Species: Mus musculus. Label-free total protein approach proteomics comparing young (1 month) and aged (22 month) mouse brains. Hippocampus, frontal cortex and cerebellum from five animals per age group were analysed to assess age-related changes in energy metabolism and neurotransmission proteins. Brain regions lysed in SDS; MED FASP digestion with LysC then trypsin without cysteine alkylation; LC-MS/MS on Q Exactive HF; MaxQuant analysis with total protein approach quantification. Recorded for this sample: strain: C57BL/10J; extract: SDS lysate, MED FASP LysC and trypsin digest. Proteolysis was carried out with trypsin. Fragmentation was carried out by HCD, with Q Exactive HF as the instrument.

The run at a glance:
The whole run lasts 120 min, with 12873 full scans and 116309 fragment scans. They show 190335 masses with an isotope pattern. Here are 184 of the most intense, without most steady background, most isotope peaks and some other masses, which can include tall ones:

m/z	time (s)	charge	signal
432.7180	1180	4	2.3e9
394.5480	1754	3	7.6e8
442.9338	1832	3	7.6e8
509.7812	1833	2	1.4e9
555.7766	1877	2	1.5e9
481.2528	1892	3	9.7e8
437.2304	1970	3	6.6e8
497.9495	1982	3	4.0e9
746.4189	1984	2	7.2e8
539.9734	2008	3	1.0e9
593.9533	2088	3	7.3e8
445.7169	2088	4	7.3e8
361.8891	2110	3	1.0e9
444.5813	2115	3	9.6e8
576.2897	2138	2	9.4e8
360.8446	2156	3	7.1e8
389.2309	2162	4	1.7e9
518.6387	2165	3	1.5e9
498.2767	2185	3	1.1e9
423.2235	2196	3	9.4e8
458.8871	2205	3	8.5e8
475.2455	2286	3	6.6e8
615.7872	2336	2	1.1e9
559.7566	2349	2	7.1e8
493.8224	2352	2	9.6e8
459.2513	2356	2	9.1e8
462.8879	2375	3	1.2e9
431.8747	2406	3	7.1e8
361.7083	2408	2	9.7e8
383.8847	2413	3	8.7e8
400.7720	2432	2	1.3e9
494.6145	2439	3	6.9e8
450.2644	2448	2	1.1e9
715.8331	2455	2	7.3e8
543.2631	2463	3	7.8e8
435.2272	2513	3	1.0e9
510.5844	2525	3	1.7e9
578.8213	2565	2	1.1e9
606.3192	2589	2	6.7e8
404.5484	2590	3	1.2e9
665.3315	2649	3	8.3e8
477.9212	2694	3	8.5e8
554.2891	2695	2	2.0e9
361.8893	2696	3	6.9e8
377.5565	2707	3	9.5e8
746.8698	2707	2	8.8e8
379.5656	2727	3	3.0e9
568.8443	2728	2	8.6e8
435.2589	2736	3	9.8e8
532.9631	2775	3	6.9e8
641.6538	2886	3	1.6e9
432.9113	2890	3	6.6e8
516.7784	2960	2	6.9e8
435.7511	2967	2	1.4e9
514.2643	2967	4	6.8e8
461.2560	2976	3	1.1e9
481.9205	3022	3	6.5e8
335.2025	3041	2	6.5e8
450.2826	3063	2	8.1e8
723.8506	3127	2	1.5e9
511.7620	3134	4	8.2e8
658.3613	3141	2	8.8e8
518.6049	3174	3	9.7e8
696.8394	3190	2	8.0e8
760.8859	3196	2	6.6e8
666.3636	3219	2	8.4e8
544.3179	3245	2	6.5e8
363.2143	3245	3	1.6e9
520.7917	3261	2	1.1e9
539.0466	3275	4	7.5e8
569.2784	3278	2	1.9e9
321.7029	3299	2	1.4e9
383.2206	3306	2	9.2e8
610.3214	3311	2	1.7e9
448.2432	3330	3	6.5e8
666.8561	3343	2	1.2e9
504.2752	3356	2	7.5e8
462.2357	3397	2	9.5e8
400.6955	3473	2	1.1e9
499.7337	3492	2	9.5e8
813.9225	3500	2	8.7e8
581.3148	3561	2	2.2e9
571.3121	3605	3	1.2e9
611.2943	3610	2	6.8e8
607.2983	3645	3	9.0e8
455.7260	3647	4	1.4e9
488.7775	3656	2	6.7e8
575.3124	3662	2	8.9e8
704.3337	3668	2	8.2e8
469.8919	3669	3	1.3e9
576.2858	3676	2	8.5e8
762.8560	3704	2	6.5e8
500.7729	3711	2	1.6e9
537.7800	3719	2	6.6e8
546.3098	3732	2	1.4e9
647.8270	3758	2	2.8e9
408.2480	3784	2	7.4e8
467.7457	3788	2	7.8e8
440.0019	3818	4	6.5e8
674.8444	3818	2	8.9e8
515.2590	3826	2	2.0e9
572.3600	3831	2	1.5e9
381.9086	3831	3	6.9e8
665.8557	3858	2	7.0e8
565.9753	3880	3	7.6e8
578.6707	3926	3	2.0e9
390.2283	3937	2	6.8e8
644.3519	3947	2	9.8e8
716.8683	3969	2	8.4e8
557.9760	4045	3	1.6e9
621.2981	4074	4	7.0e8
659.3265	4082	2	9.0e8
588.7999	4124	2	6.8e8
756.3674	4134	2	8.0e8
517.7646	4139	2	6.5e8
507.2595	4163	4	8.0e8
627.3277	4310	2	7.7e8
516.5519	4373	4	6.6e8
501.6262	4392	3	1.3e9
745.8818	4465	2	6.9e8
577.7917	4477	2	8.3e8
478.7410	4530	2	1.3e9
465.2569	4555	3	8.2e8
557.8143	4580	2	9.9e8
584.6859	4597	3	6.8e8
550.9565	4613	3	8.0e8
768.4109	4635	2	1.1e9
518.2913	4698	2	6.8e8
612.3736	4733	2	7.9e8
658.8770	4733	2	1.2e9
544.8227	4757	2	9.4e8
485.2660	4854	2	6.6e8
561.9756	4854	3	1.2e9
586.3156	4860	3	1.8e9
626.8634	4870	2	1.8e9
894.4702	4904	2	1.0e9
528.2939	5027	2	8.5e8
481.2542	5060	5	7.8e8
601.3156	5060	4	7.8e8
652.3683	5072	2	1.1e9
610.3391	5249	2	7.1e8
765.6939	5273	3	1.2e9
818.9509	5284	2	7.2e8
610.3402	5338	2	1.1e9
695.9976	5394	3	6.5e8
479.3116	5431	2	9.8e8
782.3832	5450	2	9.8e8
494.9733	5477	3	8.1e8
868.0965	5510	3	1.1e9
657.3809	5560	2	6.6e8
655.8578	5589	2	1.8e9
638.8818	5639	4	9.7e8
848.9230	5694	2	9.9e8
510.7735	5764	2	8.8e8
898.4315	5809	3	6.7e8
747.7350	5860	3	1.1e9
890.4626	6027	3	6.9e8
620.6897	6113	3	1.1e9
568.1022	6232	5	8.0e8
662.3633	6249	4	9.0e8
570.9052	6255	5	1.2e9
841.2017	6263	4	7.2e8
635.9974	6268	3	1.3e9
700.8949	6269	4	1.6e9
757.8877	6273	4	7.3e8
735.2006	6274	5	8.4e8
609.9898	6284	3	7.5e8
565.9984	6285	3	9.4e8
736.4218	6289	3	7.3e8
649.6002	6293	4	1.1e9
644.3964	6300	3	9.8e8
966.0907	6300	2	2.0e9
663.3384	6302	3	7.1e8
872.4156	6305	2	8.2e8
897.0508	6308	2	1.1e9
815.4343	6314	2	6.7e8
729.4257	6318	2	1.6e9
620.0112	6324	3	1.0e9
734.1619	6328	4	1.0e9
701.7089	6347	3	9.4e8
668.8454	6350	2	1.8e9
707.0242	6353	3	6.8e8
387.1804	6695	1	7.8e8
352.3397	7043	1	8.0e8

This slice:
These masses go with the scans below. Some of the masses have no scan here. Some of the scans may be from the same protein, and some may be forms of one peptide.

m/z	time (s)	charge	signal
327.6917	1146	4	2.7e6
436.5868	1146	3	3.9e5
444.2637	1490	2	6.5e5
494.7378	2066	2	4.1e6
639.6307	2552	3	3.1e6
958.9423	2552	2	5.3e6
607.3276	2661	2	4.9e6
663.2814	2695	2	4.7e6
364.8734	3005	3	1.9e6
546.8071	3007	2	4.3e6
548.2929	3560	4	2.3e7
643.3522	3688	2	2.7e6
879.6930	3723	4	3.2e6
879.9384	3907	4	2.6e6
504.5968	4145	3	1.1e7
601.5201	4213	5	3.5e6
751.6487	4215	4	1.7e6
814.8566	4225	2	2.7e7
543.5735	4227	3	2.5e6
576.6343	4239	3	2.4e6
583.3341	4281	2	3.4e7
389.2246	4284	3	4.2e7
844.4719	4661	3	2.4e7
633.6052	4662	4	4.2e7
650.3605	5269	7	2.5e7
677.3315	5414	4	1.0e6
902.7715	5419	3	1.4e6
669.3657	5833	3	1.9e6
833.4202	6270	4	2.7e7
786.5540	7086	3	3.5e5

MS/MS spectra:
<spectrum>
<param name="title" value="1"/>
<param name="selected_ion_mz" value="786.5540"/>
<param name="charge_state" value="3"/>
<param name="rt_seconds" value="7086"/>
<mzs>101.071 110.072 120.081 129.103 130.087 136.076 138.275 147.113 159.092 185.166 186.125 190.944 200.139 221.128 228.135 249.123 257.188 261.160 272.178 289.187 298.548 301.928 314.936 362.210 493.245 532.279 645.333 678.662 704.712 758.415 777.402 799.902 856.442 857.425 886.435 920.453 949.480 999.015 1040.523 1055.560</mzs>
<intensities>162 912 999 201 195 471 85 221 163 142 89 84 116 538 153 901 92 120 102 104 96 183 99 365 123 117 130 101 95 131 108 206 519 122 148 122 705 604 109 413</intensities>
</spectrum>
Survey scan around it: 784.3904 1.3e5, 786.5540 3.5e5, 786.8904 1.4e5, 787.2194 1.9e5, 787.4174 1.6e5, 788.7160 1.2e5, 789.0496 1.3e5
Putative peptide: none found

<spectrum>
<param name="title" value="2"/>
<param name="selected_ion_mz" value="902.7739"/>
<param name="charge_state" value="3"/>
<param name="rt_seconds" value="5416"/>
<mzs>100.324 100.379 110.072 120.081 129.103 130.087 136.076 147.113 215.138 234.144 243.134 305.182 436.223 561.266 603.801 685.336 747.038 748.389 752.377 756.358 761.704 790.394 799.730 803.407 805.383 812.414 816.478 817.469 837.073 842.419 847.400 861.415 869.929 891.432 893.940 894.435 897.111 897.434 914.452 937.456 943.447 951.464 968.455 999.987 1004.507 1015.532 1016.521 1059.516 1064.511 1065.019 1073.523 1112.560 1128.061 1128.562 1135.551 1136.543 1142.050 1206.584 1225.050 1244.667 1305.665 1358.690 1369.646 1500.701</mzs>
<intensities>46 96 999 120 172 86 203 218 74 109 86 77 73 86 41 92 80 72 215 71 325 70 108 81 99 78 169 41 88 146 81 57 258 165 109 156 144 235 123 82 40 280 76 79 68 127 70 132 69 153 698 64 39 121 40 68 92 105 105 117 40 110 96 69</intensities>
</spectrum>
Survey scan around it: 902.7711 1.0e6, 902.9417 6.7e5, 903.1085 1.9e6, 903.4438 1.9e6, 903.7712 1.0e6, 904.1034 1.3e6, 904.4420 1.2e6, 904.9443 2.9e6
Putative peptide: NLRLATFPTTENHQDYPFHIEY [strong, 90%]
Explained peaks: y4 at 561.266, y6 at 805.383, y7 at 968.455, b7 at 816.478, b11 at 1244.667, b12 at 1358.690, b13^2 at 748.389, b14^2 at 812.414, b15^2 at 869.929, b16^2 at 951.464, b17^2 at 999.987, b18^2 at 1073.523, b19^2 at 1142.050, b14-H2O^2 at 803.407, b15-NH3^2 at 861.415, b18-H2O^2 at 1064.511, b18-NH3^2 at 1065.019, int IE-CO at 215.138, int IE at 243.134, immonium H at 110.072, immonium F at 120.081, immonium Y at 136.076

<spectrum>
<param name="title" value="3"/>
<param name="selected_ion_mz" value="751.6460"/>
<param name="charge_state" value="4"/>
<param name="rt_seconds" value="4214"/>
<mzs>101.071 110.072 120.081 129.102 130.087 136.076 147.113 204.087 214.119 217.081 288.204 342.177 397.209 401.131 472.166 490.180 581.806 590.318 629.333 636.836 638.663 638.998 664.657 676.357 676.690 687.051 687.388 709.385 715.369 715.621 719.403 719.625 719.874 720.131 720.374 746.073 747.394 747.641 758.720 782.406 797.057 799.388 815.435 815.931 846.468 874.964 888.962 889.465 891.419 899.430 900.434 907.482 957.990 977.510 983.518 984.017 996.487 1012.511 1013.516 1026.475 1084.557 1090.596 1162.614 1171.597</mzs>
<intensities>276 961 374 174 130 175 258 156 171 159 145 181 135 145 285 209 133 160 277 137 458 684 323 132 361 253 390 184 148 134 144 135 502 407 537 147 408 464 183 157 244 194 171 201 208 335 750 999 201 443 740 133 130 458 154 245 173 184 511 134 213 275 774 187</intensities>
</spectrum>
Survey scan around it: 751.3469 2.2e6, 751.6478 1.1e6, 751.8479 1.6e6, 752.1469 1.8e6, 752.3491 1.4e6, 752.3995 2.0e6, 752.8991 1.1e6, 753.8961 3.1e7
Putative peptide: RNVSVTAYRPLGGSGGGFHLMDDTVIRK [weak, 60%] / something unlisted [weak, 40%]
Explained peaks: y1 at 147.113, y7 at 846.468, y8 at 977.510, y9 at 1090.596, b17^2 at 815.435, b18^2 at 888.962, b19^3 at 638.663, b20^3 at 676.357, y1-H2O at 129.102, y1-NH3 at 130.087, precursor-NH3^4 at 747.394, immonium H at 110.072, immonium F at 120.081, immonium Y at 136.076, b19^3+i at 638.998, precursor-NH3^4+i at 747.641, b17^2+i at 815.931, b18^2+i at 889.465
Looks chimeric with: DTDSAITNCALSYK/2 at m/z 751.34, with b2 at 217.081, y3 at 397.209, b5 at 490.180, y8 at 899.430, y9 at 1012.511

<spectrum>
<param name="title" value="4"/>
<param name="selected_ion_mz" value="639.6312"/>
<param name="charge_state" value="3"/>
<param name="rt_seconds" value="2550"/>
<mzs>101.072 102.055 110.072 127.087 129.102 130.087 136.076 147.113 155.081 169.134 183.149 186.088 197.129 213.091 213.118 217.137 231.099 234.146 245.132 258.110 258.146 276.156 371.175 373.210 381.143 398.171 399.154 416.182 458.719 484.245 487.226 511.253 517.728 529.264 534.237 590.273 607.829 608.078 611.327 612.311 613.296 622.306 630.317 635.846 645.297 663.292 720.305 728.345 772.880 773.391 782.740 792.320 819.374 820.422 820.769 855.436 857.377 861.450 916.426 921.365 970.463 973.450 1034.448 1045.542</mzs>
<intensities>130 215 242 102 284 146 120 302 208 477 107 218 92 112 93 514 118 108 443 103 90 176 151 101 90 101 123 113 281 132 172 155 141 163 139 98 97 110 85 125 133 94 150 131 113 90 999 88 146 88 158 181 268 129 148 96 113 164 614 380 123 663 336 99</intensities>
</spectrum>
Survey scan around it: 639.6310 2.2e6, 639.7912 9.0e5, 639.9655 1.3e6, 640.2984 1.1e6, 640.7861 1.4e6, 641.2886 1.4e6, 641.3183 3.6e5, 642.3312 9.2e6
Putative peptide: QETGITEGQGPVGEEEEK [very strong, 99%]
Explained peaks: y1 at 147.113, y2 at 276.156, y4 at 534.237, y5 at 663.292, y6 at 720.305, y7 at 819.374, y8 at 916.426, y8^2 at 458.719, y9 at 973.450, y9^2 at 487.226, b2 at 258.110, b4 at 416.182, b5 at 529.264, b6 at 630.317, y1-H2O at 129.102, y1-NH3 at 130.087, y2-H2O at 258.146, b4-H2O at 398.171, b4-NH3 at 399.154, b5-H2O at 511.253, a1 at 101.072, int GP-CO at 127.087, int GP at 155.081, int PV-CO at 169.134, int GQ at 186.088, int PV at 197.129, int ET at 231.099, int TGIT at 373.210, immonium E at 102.055

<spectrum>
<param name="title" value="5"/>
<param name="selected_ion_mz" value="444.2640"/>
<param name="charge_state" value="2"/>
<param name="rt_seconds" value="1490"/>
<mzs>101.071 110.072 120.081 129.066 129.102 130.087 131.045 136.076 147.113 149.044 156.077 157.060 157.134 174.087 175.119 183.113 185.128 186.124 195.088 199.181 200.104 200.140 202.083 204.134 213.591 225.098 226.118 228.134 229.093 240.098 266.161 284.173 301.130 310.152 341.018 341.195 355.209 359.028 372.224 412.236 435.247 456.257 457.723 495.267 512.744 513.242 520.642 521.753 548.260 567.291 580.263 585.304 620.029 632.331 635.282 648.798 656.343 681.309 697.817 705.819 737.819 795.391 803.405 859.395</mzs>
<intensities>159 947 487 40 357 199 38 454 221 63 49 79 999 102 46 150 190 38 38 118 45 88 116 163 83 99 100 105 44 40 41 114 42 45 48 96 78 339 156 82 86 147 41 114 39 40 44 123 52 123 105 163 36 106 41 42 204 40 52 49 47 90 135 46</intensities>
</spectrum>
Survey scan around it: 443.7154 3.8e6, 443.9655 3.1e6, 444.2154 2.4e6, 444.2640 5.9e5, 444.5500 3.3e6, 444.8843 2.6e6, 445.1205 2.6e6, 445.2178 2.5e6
Putative peptide: QQATRRK [weak, 40%] / something unlisted [weak, 60%]
Explained peaks: y1 at 147.113, b5 at 585.304, y1-H2O at 129.102, y1-NH3 at 130.087, b2-NH3 at 240.098, b3-H2O at 310.152, b5-H2O at 567.291, a1 at 101.071

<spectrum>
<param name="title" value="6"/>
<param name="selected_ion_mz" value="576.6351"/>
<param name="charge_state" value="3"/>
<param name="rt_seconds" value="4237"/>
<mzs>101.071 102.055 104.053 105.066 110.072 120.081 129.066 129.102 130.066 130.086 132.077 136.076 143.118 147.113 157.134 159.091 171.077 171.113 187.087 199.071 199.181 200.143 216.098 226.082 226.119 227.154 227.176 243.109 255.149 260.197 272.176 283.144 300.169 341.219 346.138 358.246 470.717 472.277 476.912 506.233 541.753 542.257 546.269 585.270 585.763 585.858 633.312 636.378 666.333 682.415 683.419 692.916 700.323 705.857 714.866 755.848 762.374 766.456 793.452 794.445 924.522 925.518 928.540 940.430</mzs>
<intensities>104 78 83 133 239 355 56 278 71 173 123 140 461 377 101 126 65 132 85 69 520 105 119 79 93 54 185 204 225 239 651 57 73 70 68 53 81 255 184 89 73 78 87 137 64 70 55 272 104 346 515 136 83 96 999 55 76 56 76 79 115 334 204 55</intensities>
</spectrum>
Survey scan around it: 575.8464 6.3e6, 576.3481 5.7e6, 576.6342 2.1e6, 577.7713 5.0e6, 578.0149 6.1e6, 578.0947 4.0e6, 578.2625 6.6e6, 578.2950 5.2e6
Putative peptide: unidentified

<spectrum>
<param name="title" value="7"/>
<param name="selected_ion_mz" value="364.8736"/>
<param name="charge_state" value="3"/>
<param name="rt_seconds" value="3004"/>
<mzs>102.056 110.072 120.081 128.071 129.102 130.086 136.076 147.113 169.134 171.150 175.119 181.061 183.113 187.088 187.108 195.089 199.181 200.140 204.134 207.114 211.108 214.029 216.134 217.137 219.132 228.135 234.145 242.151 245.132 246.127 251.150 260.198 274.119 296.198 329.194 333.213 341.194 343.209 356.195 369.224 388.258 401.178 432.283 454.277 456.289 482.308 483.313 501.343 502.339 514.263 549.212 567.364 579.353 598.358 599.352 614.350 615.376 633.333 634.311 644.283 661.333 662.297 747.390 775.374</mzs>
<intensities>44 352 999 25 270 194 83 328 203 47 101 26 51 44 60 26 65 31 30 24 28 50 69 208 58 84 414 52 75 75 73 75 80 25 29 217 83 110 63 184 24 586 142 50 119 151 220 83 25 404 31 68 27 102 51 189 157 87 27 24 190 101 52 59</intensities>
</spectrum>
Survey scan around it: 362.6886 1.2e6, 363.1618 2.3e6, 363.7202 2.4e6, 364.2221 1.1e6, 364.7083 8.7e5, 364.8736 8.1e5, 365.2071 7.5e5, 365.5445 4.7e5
Putative peptide: REDLFVVSK [very strong, 99%]
Explained peaks: y1 at 147.113, y2 at 234.145, y3 at 333.213, y4 at 432.283, y5 at 579.353, b3 at 401.178, b4 at 514.263, b5 at 661.333, y1-H2O at 129.102, y1-NH3 at 130.086, y2-H2O at 216.134, a5 at 633.333, int VS at 187.108, immonium E at 102.056, immonium F at 120.081

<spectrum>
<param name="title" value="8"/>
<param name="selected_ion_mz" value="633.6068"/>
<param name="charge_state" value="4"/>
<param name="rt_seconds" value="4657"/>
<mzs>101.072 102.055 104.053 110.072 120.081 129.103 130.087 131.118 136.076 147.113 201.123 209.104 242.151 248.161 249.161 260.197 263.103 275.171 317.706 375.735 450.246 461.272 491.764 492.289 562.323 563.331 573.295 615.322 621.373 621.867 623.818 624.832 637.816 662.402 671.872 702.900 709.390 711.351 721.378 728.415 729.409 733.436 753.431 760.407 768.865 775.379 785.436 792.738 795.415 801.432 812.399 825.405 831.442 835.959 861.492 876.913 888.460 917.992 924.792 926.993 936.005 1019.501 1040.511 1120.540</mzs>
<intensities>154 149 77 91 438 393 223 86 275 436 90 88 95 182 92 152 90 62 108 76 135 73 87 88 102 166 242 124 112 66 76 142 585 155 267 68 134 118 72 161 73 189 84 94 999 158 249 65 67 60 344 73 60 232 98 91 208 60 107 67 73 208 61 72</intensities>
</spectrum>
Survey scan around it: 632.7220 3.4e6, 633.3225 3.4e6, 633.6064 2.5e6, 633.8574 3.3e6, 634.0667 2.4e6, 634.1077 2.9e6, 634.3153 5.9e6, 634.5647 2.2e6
Putative peptide: LQAHLVAQTNLLRNQAEEELIK [very strong, 99%]
Explained peaks: y1 at 147.113, y2 at 260.197, y6 at 760.407, y7 at 831.442, y10^2 at 615.322, y11^2 at 671.872, y12^2 at 728.415, y13^2 at 785.436, y14^2 at 835.959, b2 at 242.151, b4 at 450.246, b5 at 563.331, b6 at 662.402, b7 at 733.436, b8 at 861.492, y1-H2O at 129.103, y1-NH3 at 130.087, y16-NH3^2 at 926.993, immonium Q at 101.072, immonium E at 102.055, immonium H at 110.072

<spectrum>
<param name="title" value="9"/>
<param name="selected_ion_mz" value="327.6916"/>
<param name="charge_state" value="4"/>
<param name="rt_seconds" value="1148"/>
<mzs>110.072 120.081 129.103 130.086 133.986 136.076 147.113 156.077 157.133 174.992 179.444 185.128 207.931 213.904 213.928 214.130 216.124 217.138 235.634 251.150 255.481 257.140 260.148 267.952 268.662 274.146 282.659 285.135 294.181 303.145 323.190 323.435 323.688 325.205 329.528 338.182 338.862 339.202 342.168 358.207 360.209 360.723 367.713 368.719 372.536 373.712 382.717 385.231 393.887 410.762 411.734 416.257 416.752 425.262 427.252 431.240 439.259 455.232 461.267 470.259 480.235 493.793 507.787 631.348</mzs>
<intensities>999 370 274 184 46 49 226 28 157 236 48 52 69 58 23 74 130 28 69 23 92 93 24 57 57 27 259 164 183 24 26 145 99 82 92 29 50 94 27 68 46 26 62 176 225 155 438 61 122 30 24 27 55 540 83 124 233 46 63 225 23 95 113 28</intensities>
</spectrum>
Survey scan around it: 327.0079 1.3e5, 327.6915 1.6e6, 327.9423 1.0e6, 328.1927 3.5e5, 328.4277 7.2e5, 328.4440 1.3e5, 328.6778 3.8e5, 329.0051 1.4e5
Putative peptide: RNRHISIHFK [very strong, 99%]
Explained peaks: y1 at 147.113, y2 at 294.181, y3 at 431.240, y3^2 at 216.124, b3 at 427.252, b3^2 at 214.130, b4^2 at 282.659, b5^2 at 339.202, b6^2 at 382.717, b6^3 at 255.481, b7^2 at 439.259, b8^2 at 507.787, b8^3 at 338.862, y1-H2O at 129.103, y1-NH3 at 130.086, b4-NH3^2 at 274.146, b6-H2O^2 at 373.712, precursor-H2O^4 at 323.190, precursor-NH3^4 at 323.435, int HI at 251.150, int HF-CO at 257.140, int HF at 285.135, int HIS at 338.182, immonium H at 110.072, immonium F at 120.081, precursor-NH3^4+i at 323.688

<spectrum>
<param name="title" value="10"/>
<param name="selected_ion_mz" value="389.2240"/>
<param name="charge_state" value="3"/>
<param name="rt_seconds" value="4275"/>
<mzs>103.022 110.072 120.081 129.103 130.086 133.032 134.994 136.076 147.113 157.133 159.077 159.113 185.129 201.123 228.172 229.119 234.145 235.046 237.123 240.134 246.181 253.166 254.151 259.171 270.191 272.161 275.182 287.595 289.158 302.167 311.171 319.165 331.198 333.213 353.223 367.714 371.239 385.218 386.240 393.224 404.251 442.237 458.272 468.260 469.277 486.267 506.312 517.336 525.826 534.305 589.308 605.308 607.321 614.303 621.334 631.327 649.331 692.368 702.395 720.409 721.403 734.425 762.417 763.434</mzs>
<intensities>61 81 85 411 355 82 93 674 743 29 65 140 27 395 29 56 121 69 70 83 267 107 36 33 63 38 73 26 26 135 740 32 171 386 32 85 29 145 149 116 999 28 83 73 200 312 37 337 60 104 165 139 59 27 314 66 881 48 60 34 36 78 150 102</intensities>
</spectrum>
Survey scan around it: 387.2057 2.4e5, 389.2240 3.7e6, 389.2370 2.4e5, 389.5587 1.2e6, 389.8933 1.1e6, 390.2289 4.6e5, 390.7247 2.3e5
Putative peptide: DLRTYLASVK [very strong, 99%]
Explained peaks: y1 at 147.113, y2 at 246.181, y3 at 333.213, y4 at 404.251, y5 at 517.336, y5^2 at 259.171, y8^2 at 469.277, b2 at 229.119, b3 at 385.218, b4 at 486.267, b5 at 649.331, b6 at 762.417, y1-H2O at 129.103, y1-NH3 at 130.086, y2-H2O at 228.172, y4-H2O at 386.240, y7-H2O at 763.434, b4-H2O at 468.260, b5-H2O at 631.327, a2 at 201.123, a4 at 458.272, a5 at 621.334, a6 at 734.425, int LA-CO at 157.133, int AS at 159.077, int LA at 185.129, int LAS-H2O at 254.151, int LR at 270.191, int LAS at 272.161, int LRT at 371.239, int LRTY at 534.305, immonium Y at 136.076

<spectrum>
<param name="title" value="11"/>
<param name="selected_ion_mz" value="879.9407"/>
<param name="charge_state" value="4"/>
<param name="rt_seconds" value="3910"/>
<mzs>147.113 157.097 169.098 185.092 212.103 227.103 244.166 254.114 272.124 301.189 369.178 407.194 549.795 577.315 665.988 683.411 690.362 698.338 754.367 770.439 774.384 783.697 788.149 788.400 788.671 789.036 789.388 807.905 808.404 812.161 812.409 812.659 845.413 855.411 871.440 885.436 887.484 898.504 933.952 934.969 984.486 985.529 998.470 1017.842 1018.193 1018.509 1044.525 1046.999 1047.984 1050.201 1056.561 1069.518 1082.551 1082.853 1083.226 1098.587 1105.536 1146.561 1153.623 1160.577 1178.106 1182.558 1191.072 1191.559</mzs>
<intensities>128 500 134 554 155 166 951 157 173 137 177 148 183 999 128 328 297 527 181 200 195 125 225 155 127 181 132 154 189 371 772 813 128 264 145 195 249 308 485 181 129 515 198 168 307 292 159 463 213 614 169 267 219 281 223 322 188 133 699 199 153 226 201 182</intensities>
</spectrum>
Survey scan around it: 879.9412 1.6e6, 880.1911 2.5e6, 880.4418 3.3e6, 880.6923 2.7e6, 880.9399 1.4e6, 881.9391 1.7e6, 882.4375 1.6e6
Putative peptide: SPSPPPDGSPAATPEIRVN[+0.9840]HEPEPASGASPGATIPK [moderate, 80%] / something unlisted [very weak, 20%]
Explained peaks: y1 at 147.113, y2 at 244.166, y7 at 683.411, y8 at 770.439, y10 at 898.504, y11 at 985.529, y12 at 1056.561, y13 at 1153.623, y13^2 at 577.315, y15^2 at 690.362, y23^2 at 1178.106, y31^3 at 1017.842, y32^3 at 1050.201, y33^3 at 1082.551, y33^4 at 812.161, b2 at 185.092, b3 at 272.124, b4 at 369.178, b21^2 at 1069.518, b23^2 at 1182.558, b3-H2O at 254.114, a2 at 157.097, int PA at 169.098, int PE at 227.103, int PPPD at 407.194, y33^4+i at 812.409, y33^4+2i at 812.659

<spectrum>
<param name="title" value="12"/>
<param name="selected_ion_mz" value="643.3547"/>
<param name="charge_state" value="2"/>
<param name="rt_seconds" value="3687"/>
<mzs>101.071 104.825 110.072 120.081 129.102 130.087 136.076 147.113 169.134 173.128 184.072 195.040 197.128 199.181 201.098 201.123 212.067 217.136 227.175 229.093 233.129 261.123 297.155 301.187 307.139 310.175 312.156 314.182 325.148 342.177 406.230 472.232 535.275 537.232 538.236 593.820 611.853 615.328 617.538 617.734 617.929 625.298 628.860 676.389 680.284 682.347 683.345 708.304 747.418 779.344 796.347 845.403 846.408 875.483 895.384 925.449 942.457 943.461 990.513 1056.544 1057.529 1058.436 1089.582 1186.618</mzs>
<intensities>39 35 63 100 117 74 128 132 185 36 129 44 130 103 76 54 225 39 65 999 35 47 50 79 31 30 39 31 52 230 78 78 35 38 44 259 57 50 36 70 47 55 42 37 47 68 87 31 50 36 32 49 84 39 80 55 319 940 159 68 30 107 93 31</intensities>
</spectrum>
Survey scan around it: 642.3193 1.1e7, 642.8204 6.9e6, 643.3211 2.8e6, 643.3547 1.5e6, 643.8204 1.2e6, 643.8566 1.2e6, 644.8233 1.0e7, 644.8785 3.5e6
Putative peptide: VPVDQASESLLK [very strong, 99%]
Explained peaks: y1 at 147.113, y6 at 676.389, y7 at 747.418, y8 at 875.483, y9 at 990.513, y10 at 1089.582, y11 at 1186.618, y11^2 at 593.820, b2 at 197.128, y1-H2O at 129.102, y1-NH3 at 130.087, a2 at 169.134, immonium Q at 101.071
Looks chimeric with: NNIPYFETSAK/2 at m/z 642.32, with b2 at 229.093, b3 at 342.177, y4 at 406.230, y5 at 535.275, y7 at 845.403, y8 at 942.457

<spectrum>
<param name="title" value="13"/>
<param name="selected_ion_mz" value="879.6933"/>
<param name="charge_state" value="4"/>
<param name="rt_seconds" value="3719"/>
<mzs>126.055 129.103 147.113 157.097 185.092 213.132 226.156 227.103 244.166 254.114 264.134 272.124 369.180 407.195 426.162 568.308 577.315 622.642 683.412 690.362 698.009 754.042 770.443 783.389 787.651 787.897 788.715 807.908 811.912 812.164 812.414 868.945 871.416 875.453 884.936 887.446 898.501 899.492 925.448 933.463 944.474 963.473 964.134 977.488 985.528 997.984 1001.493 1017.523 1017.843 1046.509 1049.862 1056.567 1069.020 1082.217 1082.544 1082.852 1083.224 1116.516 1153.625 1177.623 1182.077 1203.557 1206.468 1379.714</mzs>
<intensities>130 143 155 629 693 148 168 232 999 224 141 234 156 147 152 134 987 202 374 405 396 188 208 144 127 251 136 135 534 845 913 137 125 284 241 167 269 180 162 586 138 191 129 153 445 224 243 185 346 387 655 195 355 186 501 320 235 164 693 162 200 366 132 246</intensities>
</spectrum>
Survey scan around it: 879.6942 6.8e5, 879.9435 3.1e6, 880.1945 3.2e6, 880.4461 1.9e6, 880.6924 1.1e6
Putative peptide: SPSPPPDGSPAATPEIRVNHEPEPASGASPGATIPK [strong, 90%]
Explained peaks: y1 at 147.113, y2 at 244.166, y7 at 683.412, y8 at 770.443, y10 at 898.501, y11 at 985.528, y12 at 1056.567, y13 at 1153.625, y13^2 at 577.315, y15 at 1379.714, y15^2 at 690.362, y23^2 at 1177.623, y31^3 at 1017.523, y32^3 at 1049.862, y33^3 at 1082.217, y33^4 at 811.912, b2 at 185.092, b3 at 272.124, b4 at 369.180, b21^2 at 1069.020, b23^2 at 1182.077, y1-H2O at 129.103, y2-H2O at 226.156, y13-H2O^2 at 568.308, y18-H2O^2 at 871.416, b3-H2O at 254.114, a2 at 157.097, int PE at 227.103, int PPPD at 407.195, y33^4+i at 812.164, y33^4+2i at 812.414, y33^3+i at 1082.544

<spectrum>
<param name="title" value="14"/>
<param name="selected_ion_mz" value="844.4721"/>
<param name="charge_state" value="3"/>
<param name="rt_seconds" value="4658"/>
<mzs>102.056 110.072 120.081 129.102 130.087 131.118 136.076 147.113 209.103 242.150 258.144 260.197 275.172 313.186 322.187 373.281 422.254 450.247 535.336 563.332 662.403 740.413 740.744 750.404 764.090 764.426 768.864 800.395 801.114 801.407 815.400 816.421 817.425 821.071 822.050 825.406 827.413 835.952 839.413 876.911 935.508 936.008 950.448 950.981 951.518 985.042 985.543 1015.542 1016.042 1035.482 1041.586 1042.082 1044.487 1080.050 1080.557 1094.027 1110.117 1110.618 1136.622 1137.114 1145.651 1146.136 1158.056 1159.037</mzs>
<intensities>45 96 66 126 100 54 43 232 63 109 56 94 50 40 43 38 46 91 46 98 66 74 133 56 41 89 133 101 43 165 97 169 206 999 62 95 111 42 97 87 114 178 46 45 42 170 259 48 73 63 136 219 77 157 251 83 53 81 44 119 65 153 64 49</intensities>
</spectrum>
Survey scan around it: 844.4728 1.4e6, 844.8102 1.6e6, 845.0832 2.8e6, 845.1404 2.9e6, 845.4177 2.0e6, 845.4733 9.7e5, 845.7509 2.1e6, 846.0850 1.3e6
The same neutral mass as scan 8, in a different charge state and at about the same time. The peaks in common include scan 8's b2, b4, b5, b6, y1, y2 and y14^2.
Putative peptide: LQAHLVAQTNLLRNQAEEELIK [strong, 90%]
Explained peaks: y1 at 147.113, y2 at 260.197, y3 at 373.281, y14^2 at 835.952, y16^2 at 935.508, y17^2 at 985.042, y18^2 at 1041.586, y19^2 at 1110.117, y19^3 at 740.413, y20^3 at 764.090, b2 at 242.150, b3 at 313.186, b4 at 450.247, b5 at 563.332, b6 at 662.403, b18^2 at 1015.542, b20^2 at 1136.622, y1-H2O at 129.102, y1-NH3 at 130.087, y20-NH3^2 at 1137.114, a4 at 422.254, a5 at 535.336, int AHL at 322.187, immonium E at 102.056, immonium H at 110.072, y19^3+i at 740.744, y20^3+i at 764.426, y16^2+i at 936.008, y17^2+i at 985.543, b18^2+i at 1016.042, y18^2+i at 1042.082, y19^2+i at 1110.618

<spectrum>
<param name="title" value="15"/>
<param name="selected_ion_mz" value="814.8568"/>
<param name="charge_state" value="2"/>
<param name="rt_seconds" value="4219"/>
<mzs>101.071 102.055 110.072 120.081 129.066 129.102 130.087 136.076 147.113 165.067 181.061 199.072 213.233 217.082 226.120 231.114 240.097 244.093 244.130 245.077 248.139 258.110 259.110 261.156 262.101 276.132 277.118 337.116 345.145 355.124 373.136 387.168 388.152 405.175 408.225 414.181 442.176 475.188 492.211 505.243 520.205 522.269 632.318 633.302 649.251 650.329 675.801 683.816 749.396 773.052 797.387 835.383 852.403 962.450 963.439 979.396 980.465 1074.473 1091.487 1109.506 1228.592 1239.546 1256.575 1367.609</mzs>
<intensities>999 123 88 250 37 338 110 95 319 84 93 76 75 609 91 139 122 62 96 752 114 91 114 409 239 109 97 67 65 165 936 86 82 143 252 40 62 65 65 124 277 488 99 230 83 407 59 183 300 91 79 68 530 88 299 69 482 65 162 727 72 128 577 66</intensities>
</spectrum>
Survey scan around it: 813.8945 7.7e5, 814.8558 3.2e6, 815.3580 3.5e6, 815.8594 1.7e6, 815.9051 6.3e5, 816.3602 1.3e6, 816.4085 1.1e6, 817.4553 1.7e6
Putative peptide: DEQFEQCVQNFNK [very strong, 99%]
Explained peaks: y1 at 147.113, y2 at 261.156, y3 at 408.225, y4 at 522.269, y5 at 650.329, y6 at 749.396, y7 at 852.403, y8 at 980.465, y9 at 1109.506, y10 at 1256.575, b2 at 245.077, b3 at 373.136, b4 at 520.205, b5 at 649.251, y1-H2O at 129.102, y1-NH3 at 130.087, y2-NH3 at 244.130, y4-NH3 at 505.243, y5-NH3 at 633.302, y7-NH3 at 835.383, y8-NH3 at 963.439, y9-H2O at 1091.487, y10-NH3 at 1239.546, y11-NH3 at 1367.609, y11-H2O^2 at 683.816, b3-H2O at 355.124, a2 at 217.082, a3 at 345.145, a4 at 492.211, int EQ-H2O at 240.097, int EQ at 258.110, int FE-H2O at 259.110, int FE at 277.118, int EQF-H2O at 387.168, int EQF at 405.175, immonium Q at 101.071, immonium E at 102.055, immonium F at 120.081

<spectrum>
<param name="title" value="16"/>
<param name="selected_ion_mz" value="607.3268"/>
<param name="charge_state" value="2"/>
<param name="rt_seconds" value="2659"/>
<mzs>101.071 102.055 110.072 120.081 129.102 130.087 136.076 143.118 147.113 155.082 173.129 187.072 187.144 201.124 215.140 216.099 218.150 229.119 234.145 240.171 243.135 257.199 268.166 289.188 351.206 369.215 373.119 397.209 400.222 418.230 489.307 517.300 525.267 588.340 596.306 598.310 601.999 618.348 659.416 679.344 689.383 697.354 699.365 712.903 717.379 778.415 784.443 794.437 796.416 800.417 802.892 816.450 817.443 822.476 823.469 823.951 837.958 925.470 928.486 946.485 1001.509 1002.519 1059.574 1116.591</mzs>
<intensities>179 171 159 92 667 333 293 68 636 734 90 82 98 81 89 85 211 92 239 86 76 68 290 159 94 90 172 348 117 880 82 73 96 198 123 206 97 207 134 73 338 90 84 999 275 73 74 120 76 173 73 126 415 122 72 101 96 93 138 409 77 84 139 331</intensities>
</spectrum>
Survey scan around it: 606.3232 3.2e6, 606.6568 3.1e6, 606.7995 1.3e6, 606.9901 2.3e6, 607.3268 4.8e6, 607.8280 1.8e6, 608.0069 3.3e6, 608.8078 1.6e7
Putative peptide: PGLEQATVEAAK [very strong, 99%]
Explained peaks: y1 at 147.113, y2 at 218.150, y3 at 289.188, y4 at 418.230, y5 at 517.300, y6 at 618.348, y7 at 689.383, y8 at 817.443, y9 at 946.485, y10 at 1059.574, y11 at 1116.591, b2 at 155.082, b3 at 268.166, b4 at 397.209, b5 at 525.267, b6 at 596.306, b7 at 697.354, b8 at 796.416, b9 at 925.470, y1-H2O at 129.102, y1-NH3 at 130.087, y2-NH3 at 201.124, y4-H2O at 400.222, y8-NH3 at 800.417, b7-H2O at 679.344, b8-H2O at 778.415, a3 at 240.171, a4 at 369.215, int LE-CO at 215.140, int VE at 229.119, int LE at 243.135, immonium Q at 101.071, immonium E at 102.055

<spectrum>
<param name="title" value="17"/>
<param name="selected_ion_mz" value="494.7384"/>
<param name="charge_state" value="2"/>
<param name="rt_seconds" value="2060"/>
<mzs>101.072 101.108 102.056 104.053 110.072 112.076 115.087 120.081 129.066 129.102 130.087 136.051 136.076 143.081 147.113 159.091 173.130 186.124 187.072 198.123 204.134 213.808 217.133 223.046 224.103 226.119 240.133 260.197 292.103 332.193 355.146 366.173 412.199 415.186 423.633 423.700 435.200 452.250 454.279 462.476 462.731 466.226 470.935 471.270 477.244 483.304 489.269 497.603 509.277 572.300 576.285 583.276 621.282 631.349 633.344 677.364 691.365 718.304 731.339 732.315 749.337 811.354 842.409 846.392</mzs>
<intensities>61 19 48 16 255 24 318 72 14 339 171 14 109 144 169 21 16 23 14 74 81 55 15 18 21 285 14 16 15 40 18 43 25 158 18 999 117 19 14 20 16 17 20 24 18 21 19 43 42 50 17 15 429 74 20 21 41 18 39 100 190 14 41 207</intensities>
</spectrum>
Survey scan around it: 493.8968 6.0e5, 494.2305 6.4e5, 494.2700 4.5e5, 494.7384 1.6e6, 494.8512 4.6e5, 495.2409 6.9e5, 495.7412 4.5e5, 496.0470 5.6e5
Putative peptide: AAPQWCQGK [very strong, 99%]
Explained peaks: y1 at 147.113, y2 at 204.134, y3 at 332.193, y4 at 435.200, y5 at 621.282, y6 at 749.337, y7 at 846.392, y7^2 at 423.700, b2 at 143.081, b3 at 240.133, y1-H2O at 129.102, y1-NH3 at 130.087, y2-H2O at 186.124, y6-NH3 at 732.315, y7-NH3^2 at 415.186, a2 at 115.087, int PQ-CO at 198.123, int PQ at 226.119, int PQW at 412.199, immonium Q at 101.072, immonium K at 101.108, immonium W at 159.091

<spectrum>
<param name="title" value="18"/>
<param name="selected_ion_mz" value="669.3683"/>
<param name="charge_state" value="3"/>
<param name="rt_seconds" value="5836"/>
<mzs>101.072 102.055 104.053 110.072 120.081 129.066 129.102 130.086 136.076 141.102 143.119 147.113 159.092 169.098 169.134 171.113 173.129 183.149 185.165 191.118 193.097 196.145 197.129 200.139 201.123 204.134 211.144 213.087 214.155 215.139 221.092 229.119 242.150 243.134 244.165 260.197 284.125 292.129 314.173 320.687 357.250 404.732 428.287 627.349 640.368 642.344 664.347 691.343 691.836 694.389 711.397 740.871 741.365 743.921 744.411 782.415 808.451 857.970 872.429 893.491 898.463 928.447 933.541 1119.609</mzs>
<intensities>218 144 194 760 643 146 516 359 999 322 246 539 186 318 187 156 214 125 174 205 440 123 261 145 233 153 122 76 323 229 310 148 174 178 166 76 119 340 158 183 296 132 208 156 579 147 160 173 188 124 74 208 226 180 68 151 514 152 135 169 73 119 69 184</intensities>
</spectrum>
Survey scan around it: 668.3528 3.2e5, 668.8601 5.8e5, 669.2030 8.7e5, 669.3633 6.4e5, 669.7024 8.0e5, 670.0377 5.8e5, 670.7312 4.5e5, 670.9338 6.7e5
Putative peptide: GYAVEVLLEQNRSWLTK [strong, 90%]
Explained peaks: y1 at 147.113, y11^2 at 694.389, y12^2 at 743.921, y13^2 at 808.451, y14^2 at 857.970, y15^2 at 893.491, b2 at 221.092, b3 at 292.129, y1-H2O at 129.102, y1-NH3 at 130.086, a2 at 193.097, immonium Q at 101.072, immonium E at 102.055, immonium Y at 136.076, immonium W at 159.092

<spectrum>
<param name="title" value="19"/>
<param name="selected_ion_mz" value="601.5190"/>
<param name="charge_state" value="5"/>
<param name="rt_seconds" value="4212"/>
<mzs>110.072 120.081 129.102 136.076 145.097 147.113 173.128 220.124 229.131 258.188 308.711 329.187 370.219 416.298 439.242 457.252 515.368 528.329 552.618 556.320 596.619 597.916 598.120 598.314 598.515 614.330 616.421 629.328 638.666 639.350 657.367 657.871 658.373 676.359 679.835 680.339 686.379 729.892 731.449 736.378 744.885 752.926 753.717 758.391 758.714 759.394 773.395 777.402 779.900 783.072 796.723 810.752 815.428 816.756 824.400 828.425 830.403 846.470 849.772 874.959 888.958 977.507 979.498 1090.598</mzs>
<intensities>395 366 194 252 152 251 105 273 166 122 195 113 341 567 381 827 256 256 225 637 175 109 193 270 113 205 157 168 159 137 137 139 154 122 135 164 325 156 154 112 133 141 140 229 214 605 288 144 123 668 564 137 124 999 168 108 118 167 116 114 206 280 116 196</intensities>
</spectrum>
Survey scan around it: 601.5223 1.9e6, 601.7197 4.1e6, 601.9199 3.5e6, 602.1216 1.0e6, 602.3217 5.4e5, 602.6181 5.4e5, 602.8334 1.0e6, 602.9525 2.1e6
Putative peptide: RNVSVTAYRPLGGSGGGFHLMDDTVIRK [very strong, 99%]
Explained peaks: y1 at 147.113, y3 at 416.298, y4 at 515.368, y4^2 at 258.188, y5 at 616.421, y5^2 at 308.711, y6 at 731.449, y7 at 846.470, y8 at 977.507, y9 at 1090.598, y10^2 at 614.330, y13^2 at 744.885, y14^2 at 773.395, y21^3 at 759.394, y22^3 at 783.072, y23^3 at 816.756, y24^3 at 849.772, b3 at 370.219, b4 at 457.252, b4^2 at 229.131, b5 at 556.320, b6 at 657.367, b6^2 at 329.187, b12^2 at 657.871, b13^2 at 686.379, b14^2 at 729.892, b17^2 at 815.428, b18^2 at 888.958, b19^3 at 638.666, b20^3 at 676.359, b23^3 at 796.723, b24^3 at 830.403, y1-H2O at 129.102, y13-NH3^2 at 736.378, b4-H2O at 439.242, b4-H2O^2 at 220.124, b6-H2O at 639.350, a5 at 528.329, precursor-H2O^5 at 597.916, precursor-NH3^5 at 598.120, immonium H at 110.072, immonium F at 120.081, immonium Y at 136.076, b12^2+i at 658.373

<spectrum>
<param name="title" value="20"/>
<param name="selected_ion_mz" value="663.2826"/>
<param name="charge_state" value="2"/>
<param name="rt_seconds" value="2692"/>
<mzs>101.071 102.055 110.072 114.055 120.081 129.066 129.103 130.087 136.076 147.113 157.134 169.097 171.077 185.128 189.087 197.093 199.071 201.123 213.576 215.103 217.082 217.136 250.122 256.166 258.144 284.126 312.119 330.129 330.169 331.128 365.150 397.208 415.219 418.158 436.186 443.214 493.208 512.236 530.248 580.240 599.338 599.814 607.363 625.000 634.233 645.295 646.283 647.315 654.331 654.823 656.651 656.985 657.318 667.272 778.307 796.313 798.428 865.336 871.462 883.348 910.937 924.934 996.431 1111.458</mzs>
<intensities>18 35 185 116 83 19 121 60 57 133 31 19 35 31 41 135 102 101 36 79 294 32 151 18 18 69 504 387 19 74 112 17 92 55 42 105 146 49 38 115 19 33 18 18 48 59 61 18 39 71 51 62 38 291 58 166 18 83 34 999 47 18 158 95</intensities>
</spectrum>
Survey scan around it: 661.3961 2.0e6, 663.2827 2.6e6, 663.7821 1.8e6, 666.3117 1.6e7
Putative peptide: [+42.0106]-ATDISESSGADCK [very strong, 99%]
Explained peaks: y1 at 147.113, y2 at 250.122, y3 at 365.150, y4 at 436.186, y5 at 493.208, y6 at 580.240, y7 at 667.272, y8 at 796.313, y9 at 883.348, y10 at 996.431, y11 at 1111.458, b1 at 114.055, b2 at 215.103, b3 at 330.129, b4 at 443.214, b5 at 530.248, y1-H2O at 129.103, y1-NH3 at 130.087, y8-H2O at 778.307, y9-H2O at 865.336, b2-H2O at 197.093, b3-H2O at 312.119, b5-H2O at 512.236, a4 at 415.219, int GA-CO at 101.071, int GA at 129.066, int TD-CO at 189.087, int TD-H2O at 199.071, int IS at 201.123, int TD at 217.082, immonium E at 102.055

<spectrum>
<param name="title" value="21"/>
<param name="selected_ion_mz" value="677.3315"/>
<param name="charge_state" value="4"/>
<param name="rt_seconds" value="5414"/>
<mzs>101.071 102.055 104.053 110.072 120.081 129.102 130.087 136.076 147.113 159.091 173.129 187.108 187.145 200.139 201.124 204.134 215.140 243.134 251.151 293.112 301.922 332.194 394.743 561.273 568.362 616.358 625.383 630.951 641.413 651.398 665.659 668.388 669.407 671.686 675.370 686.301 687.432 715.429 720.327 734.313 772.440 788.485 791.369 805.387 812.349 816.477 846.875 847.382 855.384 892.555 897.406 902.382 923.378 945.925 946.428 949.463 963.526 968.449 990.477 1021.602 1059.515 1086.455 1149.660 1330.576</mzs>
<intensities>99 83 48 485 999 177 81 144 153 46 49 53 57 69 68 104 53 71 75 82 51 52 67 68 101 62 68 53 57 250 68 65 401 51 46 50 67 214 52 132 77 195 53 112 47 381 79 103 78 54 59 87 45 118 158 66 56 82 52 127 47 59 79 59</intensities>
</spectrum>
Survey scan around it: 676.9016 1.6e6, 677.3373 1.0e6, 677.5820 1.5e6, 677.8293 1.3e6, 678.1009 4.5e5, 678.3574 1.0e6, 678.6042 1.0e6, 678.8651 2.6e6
The same neutral mass as scan 2, in a different charge state and at about the same time. Recurring here: scan 2's b7, y4, y6 and y7.
Putative peptide: NLRLATFPTTENHQDYPFHIEY [strong, 90%]
Explained peaks: y4 at 561.273, y6 at 805.387, y7 at 968.449, y13^2 at 846.875, y14^2 at 897.406, y15^2 at 945.925, y15^3 at 630.951, b5 at 568.362, b6 at 669.407, b7 at 816.477, y2-H2O at 293.112, y10-H2O at 1330.576, b6-H2O at 651.398, a2 at 200.139, a6 at 641.413, a7 at 788.485, int IE-CO at 215.140, int IE at 243.134, int HI at 251.151, immonium Q at 101.071, immonium E at 102.055, immonium H at 110.072, immonium F at 120.081, immonium Y at 136.076, y13^2+i at 847.382, y15^2+i at 946.428

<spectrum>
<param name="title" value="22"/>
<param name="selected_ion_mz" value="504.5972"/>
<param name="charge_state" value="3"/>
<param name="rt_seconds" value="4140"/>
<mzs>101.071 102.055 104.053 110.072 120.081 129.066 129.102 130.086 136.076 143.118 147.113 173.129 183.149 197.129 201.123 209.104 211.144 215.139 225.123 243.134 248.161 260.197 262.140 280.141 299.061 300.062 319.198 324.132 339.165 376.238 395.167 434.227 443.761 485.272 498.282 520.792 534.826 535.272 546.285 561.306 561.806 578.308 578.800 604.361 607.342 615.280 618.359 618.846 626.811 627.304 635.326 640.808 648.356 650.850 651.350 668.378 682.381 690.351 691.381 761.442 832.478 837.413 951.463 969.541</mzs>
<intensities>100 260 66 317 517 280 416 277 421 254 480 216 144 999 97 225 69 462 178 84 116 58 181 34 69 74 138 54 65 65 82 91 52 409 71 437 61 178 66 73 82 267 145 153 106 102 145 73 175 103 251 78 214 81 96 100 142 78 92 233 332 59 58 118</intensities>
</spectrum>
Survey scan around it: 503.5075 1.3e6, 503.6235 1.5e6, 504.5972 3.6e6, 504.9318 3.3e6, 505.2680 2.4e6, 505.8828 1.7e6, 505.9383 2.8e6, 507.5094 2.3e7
Putative peptide: unassigned

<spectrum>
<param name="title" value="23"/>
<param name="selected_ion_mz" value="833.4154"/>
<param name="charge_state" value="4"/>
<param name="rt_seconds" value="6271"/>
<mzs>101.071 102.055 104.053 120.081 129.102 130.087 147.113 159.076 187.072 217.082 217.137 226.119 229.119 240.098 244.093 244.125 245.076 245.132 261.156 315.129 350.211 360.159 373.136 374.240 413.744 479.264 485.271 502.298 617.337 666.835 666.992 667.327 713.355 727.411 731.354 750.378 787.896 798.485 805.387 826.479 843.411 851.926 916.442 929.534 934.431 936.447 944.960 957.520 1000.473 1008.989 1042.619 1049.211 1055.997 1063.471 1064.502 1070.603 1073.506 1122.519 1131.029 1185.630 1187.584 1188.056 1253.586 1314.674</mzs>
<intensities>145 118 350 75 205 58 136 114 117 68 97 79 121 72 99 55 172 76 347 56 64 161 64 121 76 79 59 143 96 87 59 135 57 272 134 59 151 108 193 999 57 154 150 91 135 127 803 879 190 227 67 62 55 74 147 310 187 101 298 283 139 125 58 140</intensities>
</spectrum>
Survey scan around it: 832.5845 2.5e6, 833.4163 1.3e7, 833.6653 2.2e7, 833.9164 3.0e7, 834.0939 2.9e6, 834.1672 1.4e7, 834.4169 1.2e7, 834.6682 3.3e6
Putative peptide: DAGIRTLVMLDEQGEQLERIEEGMDQINK [very strong, 99%]
Explained peaks: y1 at 147.113, y2 at 261.156, y3 at 374.240, y4 at 502.298, y7 at 805.387, y8 at 934.431, y9 at 1063.471, y11^2 at 666.835, y12^2 at 731.354, y13^2 at 787.896, y14^2 at 851.926, y15^2 at 916.442, y16^2 at 944.960, y17^2 at 1008.989, y18^2 at 1073.506, y19^2 at 1131.029, b2 at 187.072, b3 at 244.093, b7 at 727.411, b8 at 826.479, b8^2 at 413.744, b9 at 957.520, b9^2 at 479.264, b10 at 1070.603, b11 at 1185.630, b12 at 1314.674, b14^2 at 750.378, y1-H2O at 129.102, y1-NH3 at 130.087, y4-NH3 at 485.271, y14-NH3^2 at 843.411, y16-NH3^2 at 936.447, y17-NH3^2 at 1000.473, y18-H2O^2 at 1064.502, y19-NH3^2 at 1122.519, b13-NH3^2 at 713.355, a2 at 159.076, a8 at 798.485, int DE-CO at 217.082, int ML-CO at 217.137, int LD at 229.119, int DE at 245.076, int ML at 245.132, int EQG at 315.129, int MLD at 360.159, int DEQ at 373.136, immonium Q at 101.071, immonium E at 102.055, immonium M at 104.053

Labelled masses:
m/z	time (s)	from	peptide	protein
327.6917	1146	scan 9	RNRHISIHFK	Blvra
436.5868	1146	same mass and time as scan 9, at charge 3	RNRHISIHFK	Blvra
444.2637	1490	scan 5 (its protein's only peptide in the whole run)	QQATRRK (only a guess)	Nphp3, if the peptide is right (rests on one peptide)
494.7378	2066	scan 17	AAPQWCQGK	Bin1
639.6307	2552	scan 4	QETGITEGQGPVGEEEEK	Denr
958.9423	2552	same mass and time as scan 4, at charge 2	QETGITEGQGPVGEEEEK	Denr
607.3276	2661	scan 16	PGLEQATVEAAK	Mvk
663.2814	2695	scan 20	[+42.0106]-ATDISESSGADCK	Denr
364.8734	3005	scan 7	REDLFVVSK	Akr1e2
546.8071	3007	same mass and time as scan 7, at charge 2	REDLFVVSK	Akr1e2
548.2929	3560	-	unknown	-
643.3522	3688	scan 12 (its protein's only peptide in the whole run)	VPVDQASESLLK	Gnl3l (rests on one peptide)
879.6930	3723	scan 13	SPSPPPDGSPAATPEIRVNHEPEPASGASPGATIPK	Bin1
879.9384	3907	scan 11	SPSPPPDGSPAATPEIRVN[+0.9840]HEPEPASGASPGATIPK (uncertain)	Bin1, if the peptide is right
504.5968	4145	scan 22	unknown	-
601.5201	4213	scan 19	RNVSVTAYRPLGGSGGGFHLMDDTVIRK	Akr1e2
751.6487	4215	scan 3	RNVSVTAYRPLGGSGGGFHLMDDTVIRK (uncertain)	Akr1e2, if the peptide is right
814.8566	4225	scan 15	DEQFEQCVQNFNK	Bin1
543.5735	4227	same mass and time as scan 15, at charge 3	DEQFEQCVQNFNK	Bin1
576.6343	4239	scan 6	unknown	-
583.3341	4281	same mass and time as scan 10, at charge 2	DLRTYLASVK	Bin1
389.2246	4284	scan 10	DLRTYLASVK	Bin1
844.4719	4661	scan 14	LQAHLVAQTNLLRNQAEEELIK	Bin1
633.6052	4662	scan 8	LQAHLVAQTNLLRNQAEEELIK	Bin1
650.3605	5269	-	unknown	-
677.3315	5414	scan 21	NLRLATFPTTENHQDYPFHIEY	Akr1e2
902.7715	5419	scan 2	NLRLATFPTTENHQDYPFHIEY	Akr1e2
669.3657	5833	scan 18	GYAVEVLLEQNRSWLTK	Fam120b
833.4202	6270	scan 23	DAGIRTLVMLDEQGEQLERIEEGMDQINK	Snap25
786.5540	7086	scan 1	unknown	-

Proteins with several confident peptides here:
- Scans 2, 7, 19 and 21: 3 peptides of 1,5-anhydro-D-fructose reductase (Akr1e2, Q9DCT1). These scans cover residues 61-69, 194-221 and 280-301 of its 301 residues. Scan 3 may belong here too.
- Scans 4 and 20: 2 peptides of Density-regulated protein (Denr, Q9CQJ6). These scans cover residues 2-14 and 76-93 of its 198 residues.
- Scans 8, 10, 13, 14, 15 and 17: 5 peptides of Myc box-dependent-interacting protein 1 (Bin1, O08539). These scans cover residues 41-53, 64-73, 181-211 and 296-331 of its 588 residues. Scan 11 may belong here too.